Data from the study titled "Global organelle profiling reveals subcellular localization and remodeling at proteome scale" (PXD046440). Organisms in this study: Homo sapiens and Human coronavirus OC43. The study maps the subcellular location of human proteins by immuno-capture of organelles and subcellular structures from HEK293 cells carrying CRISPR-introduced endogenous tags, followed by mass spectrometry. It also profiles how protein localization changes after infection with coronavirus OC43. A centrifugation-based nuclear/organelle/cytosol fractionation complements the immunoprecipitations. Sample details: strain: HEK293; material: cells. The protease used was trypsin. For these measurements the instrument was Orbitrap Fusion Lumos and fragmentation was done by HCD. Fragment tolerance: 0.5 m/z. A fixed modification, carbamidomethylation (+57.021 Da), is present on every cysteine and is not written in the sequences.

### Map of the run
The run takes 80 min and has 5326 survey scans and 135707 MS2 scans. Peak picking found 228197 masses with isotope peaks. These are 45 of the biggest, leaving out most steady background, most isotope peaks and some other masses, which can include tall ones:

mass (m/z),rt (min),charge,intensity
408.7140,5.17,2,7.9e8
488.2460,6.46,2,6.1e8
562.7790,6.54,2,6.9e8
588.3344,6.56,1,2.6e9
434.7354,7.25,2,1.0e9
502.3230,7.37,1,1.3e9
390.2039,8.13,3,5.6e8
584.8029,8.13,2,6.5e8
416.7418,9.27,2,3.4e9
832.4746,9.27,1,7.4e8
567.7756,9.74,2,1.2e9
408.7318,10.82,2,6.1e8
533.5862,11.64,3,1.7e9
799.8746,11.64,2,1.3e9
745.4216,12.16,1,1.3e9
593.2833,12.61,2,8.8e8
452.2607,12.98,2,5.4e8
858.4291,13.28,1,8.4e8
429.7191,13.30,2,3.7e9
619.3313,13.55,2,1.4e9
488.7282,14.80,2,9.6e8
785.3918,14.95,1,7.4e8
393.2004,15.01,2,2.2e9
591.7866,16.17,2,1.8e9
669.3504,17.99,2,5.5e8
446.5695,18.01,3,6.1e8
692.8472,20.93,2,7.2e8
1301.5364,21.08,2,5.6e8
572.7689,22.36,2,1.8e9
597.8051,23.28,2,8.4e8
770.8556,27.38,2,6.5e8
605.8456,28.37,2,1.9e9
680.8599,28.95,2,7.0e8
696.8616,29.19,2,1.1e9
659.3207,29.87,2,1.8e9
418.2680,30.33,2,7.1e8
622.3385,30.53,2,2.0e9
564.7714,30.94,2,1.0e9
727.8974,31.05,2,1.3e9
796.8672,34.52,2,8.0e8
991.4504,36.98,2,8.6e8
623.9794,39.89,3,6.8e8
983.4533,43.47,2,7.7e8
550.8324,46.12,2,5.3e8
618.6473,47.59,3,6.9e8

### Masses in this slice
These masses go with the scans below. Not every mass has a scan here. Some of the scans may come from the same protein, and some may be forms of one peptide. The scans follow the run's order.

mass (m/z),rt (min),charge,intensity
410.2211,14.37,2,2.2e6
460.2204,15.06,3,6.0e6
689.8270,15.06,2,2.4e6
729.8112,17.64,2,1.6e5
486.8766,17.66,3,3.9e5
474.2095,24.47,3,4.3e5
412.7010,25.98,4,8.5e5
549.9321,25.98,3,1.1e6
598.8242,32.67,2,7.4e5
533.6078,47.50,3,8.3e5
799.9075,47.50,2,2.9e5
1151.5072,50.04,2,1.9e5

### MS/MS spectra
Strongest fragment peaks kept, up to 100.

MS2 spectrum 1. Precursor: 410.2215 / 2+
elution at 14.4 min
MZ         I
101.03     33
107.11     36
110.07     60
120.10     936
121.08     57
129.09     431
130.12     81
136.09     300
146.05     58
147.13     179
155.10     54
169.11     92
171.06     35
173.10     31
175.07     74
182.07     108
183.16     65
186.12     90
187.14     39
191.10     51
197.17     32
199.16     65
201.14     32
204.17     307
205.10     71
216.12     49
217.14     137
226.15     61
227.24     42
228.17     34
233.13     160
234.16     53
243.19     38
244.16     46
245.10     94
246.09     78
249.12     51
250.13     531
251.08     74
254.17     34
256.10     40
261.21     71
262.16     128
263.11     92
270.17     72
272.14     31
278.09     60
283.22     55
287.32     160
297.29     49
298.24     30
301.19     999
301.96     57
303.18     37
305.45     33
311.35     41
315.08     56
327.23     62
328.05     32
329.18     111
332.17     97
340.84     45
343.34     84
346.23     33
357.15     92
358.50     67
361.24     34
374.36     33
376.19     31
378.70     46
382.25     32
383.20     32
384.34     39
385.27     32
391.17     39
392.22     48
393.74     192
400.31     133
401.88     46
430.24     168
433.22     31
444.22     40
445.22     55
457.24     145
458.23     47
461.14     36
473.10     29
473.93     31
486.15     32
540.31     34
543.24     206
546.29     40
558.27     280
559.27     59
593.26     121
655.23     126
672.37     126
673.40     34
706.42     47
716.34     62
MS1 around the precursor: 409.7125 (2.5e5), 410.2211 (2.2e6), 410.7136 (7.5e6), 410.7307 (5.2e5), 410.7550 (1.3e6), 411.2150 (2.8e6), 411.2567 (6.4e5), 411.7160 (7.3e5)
Assignments: 147.13 is y1 +K | 204.17 is y2 +G | 400.31 is y4 +PV | 457.24 is y5 +G | 558.27 is y6 +T | 672.37 is y7 +N | 262.16 is b2 +FN | 129.09 is y1-H2O | 186.12 is y2-H2O | 383.20 is y4-NH3 | 540.31 is y6-H2O | 244.16 is b2-H2O | 245.10 is b2-NH3 | 346.23 is b3-NH3 | 458.23 is y5 isotope | 559.27 is y6 isotope
Sequence: FNTGPVGK [99%]
Source protein: Pre-mRNA-processing-splicing factor 8 (PRPF8, Q6P2Q9)

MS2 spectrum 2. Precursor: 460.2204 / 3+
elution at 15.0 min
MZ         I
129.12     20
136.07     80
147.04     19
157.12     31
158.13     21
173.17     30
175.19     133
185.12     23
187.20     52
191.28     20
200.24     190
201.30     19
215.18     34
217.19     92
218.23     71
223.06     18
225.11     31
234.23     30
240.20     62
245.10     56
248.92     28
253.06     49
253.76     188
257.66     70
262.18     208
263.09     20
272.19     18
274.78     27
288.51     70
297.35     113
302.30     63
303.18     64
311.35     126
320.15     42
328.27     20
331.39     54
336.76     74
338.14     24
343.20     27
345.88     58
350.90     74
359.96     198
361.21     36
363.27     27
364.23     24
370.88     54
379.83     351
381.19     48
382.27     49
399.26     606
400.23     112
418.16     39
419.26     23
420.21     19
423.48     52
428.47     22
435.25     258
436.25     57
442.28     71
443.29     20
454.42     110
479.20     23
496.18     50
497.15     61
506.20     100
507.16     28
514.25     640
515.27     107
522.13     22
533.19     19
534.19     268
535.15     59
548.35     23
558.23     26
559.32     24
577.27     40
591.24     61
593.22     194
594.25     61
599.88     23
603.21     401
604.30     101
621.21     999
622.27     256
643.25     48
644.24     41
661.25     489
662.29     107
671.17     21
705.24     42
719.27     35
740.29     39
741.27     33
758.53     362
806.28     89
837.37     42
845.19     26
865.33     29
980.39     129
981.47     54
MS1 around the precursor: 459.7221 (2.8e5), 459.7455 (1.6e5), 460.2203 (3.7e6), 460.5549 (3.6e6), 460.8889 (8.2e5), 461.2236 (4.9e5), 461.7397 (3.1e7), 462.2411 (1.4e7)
Assignments: 175.19 is y1 +R | 262.18 is y2 +S | 399.26 is y3 +H | 200.24 is y3 2+ | 514.25 is y4 +D | 661.25 is y5 +F | 758.53 is y6 +P | 379.83 is y6 2+ | 253.76 is y6 3+ | 320.15 is b2 +YR | 435.25 is b3 +D | 534.19 is b4 +V | 621.21 is b5 +S | 311.35 is b5 2+ | 359.96 is b6 2+ +P | 865.33 is b7 +F | 980.39 is b8 +D | 603.21 is b10 2+ +HS | 506.20 is a4 | 454.42 is p-H2O 3+ | 400.23 is y3 isotope | 436.25 is b3 isotope | 515.27 is y4 isotope | 535.15 is b4 isotope | 622.27 is b5 isotope | 662.29 is y5 isotope | 981.47 is b8 isotope
Sequence: YRDVSPFDHSR [99%]
Source protein: Tyrosine-protein phosphatase non-receptor type 1 (PTPN1, P18031)

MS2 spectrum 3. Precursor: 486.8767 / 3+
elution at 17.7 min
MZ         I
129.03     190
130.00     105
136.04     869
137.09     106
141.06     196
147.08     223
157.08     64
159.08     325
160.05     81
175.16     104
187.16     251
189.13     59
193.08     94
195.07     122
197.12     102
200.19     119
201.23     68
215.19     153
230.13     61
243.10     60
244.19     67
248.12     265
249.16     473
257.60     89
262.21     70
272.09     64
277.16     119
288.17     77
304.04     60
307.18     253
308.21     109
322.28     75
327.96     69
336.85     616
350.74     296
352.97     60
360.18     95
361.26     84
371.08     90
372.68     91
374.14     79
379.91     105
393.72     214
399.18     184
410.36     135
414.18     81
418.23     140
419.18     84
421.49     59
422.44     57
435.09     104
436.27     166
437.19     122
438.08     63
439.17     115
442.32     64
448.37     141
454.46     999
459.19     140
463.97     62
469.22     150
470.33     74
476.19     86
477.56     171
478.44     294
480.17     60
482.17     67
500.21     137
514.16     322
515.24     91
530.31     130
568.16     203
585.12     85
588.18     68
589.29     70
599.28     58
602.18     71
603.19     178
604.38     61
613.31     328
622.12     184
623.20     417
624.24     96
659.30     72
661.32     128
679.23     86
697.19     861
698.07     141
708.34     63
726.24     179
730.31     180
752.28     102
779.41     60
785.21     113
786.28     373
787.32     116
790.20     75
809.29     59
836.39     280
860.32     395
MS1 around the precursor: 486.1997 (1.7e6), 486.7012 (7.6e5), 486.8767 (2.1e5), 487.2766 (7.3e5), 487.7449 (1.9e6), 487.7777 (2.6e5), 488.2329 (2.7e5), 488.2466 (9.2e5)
Compared with scan 2, this peptide measures about 79.97 Da heavier. The peaks in common include scan 2's b3, y1, y2, y3, y4, y5 and y6 2+.
Assignments: 175.16 is y1 +R | 262.21 is y2 +S | 399.18 is y3 +H | 514.16 is y4 +D | 661.32 is y5 +F | 379.91 is y6 2+ +P | 435.09 is b3 +YRD | 157.08 is y1-H2O | 244.19 is y2-H2O | 454.46 is p-H3PO4 3+ | 136.04 is imm(Y) | 515.24 is y4 isotope
Sequence: YRDVS[Phospho]PFDHSR [98%]
Source protein: Tyrosine-protein phosphatase non-receptor type 1 (PTPN1, P18031)

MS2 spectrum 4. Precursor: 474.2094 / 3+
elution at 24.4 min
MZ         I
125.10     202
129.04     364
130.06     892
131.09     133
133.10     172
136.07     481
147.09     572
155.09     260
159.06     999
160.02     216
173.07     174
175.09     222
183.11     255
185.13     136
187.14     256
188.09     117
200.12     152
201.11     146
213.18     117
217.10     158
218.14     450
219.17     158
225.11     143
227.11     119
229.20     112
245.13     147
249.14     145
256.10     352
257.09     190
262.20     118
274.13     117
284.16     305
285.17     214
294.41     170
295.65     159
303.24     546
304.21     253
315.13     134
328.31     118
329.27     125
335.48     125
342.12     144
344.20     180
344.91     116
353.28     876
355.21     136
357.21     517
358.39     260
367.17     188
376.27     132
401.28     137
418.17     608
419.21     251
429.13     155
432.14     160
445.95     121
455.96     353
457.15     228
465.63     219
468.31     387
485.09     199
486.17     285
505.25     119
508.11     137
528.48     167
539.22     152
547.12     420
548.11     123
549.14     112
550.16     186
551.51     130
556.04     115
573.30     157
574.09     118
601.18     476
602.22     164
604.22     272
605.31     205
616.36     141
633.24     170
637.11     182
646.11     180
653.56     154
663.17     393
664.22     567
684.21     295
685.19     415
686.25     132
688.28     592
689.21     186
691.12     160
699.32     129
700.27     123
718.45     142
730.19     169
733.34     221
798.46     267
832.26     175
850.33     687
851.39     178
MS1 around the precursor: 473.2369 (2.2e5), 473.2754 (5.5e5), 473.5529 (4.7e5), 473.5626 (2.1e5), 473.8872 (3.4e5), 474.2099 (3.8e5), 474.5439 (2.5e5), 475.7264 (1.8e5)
Assignments: 147.09 is y1 +K | 357.21 is y3 +PI | 601.18 is y5 +DE | 688.28 is y6 +S | 344.91 is y6 2+ | 573.30 is y9 2+ +RDW | 432.14 is b3 +DCR | 547.12 is b4 +D | 367.17 is b5 2+ +W | 129.04 is y1-H2O | 159.06 is imm(W) | 548.11 is b4 isotope | 602.22 is y5 isotope | 689.21 is y6 isotope
Sequence: DCRDWSDEPIK [90%] / DCRDWSDEPLK [10%]
Source protein: Low-density lipoprotein receptor (LDLR, P01130) (or a close relative)

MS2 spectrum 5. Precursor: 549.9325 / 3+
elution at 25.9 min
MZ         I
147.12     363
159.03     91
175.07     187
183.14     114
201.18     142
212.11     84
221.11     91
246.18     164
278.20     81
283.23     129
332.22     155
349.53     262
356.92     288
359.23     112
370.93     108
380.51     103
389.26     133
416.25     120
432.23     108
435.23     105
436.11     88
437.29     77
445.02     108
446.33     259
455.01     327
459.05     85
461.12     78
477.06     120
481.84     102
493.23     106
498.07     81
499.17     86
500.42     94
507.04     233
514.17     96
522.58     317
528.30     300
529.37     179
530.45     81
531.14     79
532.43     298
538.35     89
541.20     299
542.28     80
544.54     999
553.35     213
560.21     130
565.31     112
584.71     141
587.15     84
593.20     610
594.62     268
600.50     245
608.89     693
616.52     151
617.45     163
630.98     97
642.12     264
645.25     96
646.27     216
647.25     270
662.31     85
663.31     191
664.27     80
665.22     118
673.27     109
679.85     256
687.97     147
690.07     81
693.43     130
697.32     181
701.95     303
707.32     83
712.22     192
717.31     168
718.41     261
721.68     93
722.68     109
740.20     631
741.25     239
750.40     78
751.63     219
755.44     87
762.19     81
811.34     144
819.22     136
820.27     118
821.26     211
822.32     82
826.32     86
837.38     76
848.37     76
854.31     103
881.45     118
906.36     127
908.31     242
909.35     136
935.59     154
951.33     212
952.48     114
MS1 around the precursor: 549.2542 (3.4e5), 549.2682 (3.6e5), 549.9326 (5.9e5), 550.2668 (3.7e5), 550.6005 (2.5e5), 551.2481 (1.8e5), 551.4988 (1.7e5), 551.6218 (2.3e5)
Assignments: 147.12 is y1 +K | 246.18 is y2 +V | 432.23 is y3 +W | 560.21 is y4 +Q | 697.32 is y5 +H | 811.34 is y6 +N | 908.31 is y7 +P | 455.01 is y7 2+ | 528.30 is y8 2+ +F | 593.20 is b4 | 740.20 is b5 +F | 837.38 is b6 +P | 951.33 is b7 +N | 608.89 is b9 2+ +HQ | 701.95 is b10 2+ +W | 159.03 is imm(W) | 741.25 is b5 isotope | 909.35 is y7 isotope | 952.48 is b7 isotope
Sequence: CREFFPNHQWVK [99%]
Source protein: Tyrosine-protein phosphatase non-receptor type 1 (PTPN1, P18031)

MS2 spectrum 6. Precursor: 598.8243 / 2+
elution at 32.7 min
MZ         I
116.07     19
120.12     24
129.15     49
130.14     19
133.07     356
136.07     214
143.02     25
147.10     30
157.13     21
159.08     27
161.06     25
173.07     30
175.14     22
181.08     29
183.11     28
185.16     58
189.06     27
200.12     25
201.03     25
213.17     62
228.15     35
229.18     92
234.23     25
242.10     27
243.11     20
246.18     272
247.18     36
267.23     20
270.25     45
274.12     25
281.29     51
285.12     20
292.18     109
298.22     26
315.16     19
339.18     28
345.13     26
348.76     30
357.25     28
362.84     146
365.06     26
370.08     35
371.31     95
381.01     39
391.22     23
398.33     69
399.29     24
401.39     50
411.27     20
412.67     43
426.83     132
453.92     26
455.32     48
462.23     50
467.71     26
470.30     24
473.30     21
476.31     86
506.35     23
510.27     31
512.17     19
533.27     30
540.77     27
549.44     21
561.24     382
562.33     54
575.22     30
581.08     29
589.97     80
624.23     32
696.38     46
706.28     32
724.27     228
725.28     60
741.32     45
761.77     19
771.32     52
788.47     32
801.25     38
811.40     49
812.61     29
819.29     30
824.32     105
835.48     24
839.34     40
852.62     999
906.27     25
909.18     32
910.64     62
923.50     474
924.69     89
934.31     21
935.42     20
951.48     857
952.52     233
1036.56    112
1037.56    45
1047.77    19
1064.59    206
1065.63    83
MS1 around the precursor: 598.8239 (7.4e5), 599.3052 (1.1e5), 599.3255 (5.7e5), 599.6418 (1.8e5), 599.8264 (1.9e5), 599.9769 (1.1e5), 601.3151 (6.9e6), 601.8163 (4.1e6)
Assignments: 133.07 is y1 +N | 246.18 is y2 +L | 345.13 is y3 +V | 473.30 is y4 +Q | 285.12 is b2 +RQ | 398.33 is b3 +L | 561.24 is b4 +Y | 724.27 is b5 +Y | 362.84 is b5 2+ | 852.62 is b6 +Q | 426.83 is b6 2+ | 951.48 is b7 +V | 476.31 is b7 2+ | 1064.59 is b8 +L | 229.18 is y2-NH3 | 267.23 is b2-H2O | 706.28 is b5-H2O | 835.48 is b6-NH3 | 129.15 is a1 | 1036.56 is a8 | 136.07 is imm(Y) | 399.29 is b3 isotope | 562.33 is b4 isotope | 725.28 is b5 isotope | 952.52 is b7 isotope | 1065.63 is b8 isotope
Sequence: RQLYYQVLN [99%]
Source protein: Signal peptidase complex catalytic subunit SEC11A (SEC11A, P67812) (or a close relative)

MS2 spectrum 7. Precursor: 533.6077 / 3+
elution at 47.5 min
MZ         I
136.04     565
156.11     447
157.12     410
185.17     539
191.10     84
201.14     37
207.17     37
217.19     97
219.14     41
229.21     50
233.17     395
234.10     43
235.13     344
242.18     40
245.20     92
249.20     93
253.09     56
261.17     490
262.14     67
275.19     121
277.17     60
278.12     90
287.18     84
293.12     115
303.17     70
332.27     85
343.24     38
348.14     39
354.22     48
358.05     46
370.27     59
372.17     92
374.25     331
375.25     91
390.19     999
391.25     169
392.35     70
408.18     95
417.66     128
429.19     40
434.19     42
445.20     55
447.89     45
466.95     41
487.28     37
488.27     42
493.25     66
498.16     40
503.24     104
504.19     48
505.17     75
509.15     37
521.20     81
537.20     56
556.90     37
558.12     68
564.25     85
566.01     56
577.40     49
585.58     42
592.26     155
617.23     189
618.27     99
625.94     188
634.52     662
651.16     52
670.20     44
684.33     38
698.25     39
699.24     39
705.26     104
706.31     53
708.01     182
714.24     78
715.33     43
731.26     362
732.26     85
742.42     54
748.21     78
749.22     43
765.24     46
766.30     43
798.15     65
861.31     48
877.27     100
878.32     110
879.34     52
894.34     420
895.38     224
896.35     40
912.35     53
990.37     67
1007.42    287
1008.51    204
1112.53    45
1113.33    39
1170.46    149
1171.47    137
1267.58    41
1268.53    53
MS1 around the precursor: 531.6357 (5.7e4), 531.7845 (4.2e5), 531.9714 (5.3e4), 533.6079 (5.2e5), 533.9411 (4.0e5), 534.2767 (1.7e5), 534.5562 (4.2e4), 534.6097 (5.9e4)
Assignments: 156.11 is y1 +H | 293.12 is y2 +H | 390.19 is y3 +P | 503.24 is y4 +L | 617.23 is y5 +N | 731.26 is y6 +N | 894.34 is y7 +Y | 447.89 is y7 2+ | 1007.42 is y8 +L | 1170.46 is y9 +Y | 1267.58 is y10 +P | 634.52 is y10 2+ | 708.01 is y11 2+ +F | 185.17 is b2 +IA | 332.27 is b3 +F | 429.19 is b4 +P | 592.26 is b5 +Y | 705.26 is b6 +L | 372.17 is y3-H2O | 564.25 is a5 | 136.04 is imm(Y) | 391.25 is y3 isotope | 618.27 is y5 isotope | 706.31 is b6 isotope | 732.26 is y6 isotope | 895.38 is y7 isotope | 1008.51 is y8 isotope | 1171.47 is y9 isotope
Sequence: IAFPYLYNNLPHH [99%]
Source protein: Pre-mRNA-processing-splicing factor 8 (PRPF8, Q6P2Q9)

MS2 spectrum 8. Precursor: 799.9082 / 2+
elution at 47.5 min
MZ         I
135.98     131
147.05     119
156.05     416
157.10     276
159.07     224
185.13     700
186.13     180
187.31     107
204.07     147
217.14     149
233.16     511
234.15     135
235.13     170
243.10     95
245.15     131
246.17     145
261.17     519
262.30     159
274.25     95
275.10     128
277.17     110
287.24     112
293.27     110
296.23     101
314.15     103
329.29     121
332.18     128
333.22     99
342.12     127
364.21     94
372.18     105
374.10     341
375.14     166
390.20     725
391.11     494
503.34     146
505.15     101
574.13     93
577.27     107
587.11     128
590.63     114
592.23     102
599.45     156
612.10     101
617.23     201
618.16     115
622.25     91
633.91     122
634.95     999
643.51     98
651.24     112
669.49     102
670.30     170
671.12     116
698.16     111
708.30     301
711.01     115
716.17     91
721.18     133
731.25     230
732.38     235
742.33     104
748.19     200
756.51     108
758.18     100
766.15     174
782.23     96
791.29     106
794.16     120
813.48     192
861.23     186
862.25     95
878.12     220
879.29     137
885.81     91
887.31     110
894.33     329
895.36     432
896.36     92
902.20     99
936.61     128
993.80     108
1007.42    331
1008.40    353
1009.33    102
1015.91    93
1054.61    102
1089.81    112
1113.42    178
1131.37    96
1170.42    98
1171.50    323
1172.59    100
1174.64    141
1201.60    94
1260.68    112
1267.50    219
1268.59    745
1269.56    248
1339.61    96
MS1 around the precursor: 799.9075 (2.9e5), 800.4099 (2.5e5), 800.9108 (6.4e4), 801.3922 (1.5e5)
Same neutral mass as scan 7, in a different charge state and at about the same time. Recurring here: that scan's y4, y5, y6, y7, y8, y9, y10 and y11 2+.
Assignments: 156.05 is y1 +H | 390.20 is y3 +PH | 503.34 is y4 +L | 617.23 is y5 +N | 731.25 is y6 +N | 894.33 is y7 +Y | 1007.42 is y8 +L | 1170.42 is y9 +Y | 1267.50 is y10 +P | 708.30 is y11 2+ +F | 185.13 is b2 +IA | 332.18 is b3 +F | 592.23 is b5 +PY | 275.10 is y2-H2O | 314.15 is b3-H2O | 574.13 is b5-H2O | 135.98 is imm(Y)
Sequence: IAFPYLYNNLPHH [99%]
Source protein: Pre-mRNA-processing-splicing factor 8 (PRPF8, Q6P2Q9)

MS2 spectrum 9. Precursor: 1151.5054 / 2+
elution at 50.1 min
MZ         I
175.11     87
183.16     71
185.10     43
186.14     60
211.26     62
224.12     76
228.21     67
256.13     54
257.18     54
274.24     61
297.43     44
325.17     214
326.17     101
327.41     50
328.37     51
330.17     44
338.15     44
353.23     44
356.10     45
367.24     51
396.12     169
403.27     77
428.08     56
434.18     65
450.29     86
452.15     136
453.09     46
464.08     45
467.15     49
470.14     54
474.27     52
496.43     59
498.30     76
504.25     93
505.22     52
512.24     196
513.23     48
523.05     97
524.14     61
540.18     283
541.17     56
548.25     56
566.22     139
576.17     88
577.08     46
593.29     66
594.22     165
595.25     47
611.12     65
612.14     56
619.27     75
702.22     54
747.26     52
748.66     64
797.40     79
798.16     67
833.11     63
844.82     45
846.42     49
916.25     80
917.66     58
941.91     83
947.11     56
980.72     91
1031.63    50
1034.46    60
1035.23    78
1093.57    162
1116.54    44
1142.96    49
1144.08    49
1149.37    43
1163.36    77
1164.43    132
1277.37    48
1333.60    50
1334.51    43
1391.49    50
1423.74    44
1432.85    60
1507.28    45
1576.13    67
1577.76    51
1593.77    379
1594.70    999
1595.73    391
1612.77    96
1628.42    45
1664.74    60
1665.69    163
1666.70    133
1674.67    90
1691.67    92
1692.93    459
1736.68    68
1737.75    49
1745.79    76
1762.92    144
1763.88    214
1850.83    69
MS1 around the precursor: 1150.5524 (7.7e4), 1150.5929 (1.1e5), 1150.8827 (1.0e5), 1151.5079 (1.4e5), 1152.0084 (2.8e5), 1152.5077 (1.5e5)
Assignments: 175.11 is y1 +R | 274.24 is y2 +V | 403.27 is y3 +E | 504.25 is y4 +T | 619.27 is y5 +D | 747.26 is y6 +Q | 1594.70 is y13 | 1691.67 is y14 +P | 846.42 is y14 2+ | 1762.92 is y15 +A | 540.18 is b6 | 611.12 is b7 +A | 256.13 is y2-H2O | 1034.46 is y9-H3PO4 | 1163.36 is y10-H3PO4 | 1333.60 is y12-H3PO4 | 1593.77 is y14-H3PO4 | 1674.67 is y14-NH3 | 1664.74 is y15-H3PO4 | 1745.79 is y15-NH3 | 224.12 is b3-H2O | 452.15 is b5-NH3 | 523.05 is b6-NH3 | 593.29 is b7-H2O | 594.22 is b7-NH3 | 1665.69 is b16-H2O | 512.24 is a6 | 453.09 is b5-NH3 isotope | 541.17 is b6 isotope | 595.25 is b7-NH3 isotope | 1334.51 is y12-H3PO4 isotope | 1595.73 is y13 isotope
Sequence: GSPLNAAPYGIES[Phospho]MSQDTEVR [55%] / GSPLNAAPYGIESMS[Phospho]QDTEVR [35%]
Source protein: Tyrosine-protein phosphatase non-receptor type 1 (PTPN1, P18031)

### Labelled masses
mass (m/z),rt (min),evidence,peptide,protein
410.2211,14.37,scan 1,FNTGPVGK,PRPF8
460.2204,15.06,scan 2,YRDVSPFDHSR,PTPN1
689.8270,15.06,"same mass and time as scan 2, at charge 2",YRDVSPFDHSR,PTPN1
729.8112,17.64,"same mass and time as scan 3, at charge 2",YRDVS[Phospho]PFDHSR,PTPN1
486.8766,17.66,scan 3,YRDVS[Phospho]PFDHSR,PTPN1
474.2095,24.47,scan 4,DCRDWSDEPIK,LDLR (or a close relative)
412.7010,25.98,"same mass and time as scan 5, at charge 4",CREFFPNHQWVK,PTPN1
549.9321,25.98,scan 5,CREFFPNHQWVK,PTPN1
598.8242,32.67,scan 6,RQLYYQVLN,SEC11A (or a close relative)
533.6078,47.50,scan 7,IAFPYLYNNLPHH,PRPF8
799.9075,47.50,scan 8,IAFPYLYNNLPHH,PRPF8
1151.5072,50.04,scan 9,GSPLNAAPYGIES[Phospho]MSQDTEVR (site uncertain),PTPN1

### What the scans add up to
- Scans 1, 7 and 8: 2 peptides of Pre-mRNA-processing-splicing factor 8 (PRPF8, Q6P2Q9). These scans cover residues 314-326 and 616-623 of its 2335 residues.
- Scans 2, 3, 5 and 9: 3 peptides of Tyrosine-protein phosphatase non-receptor type 1 (PTPN1, P18031). These scans cover residues 46-56, 324-335 and 351-371 of its 435 residues.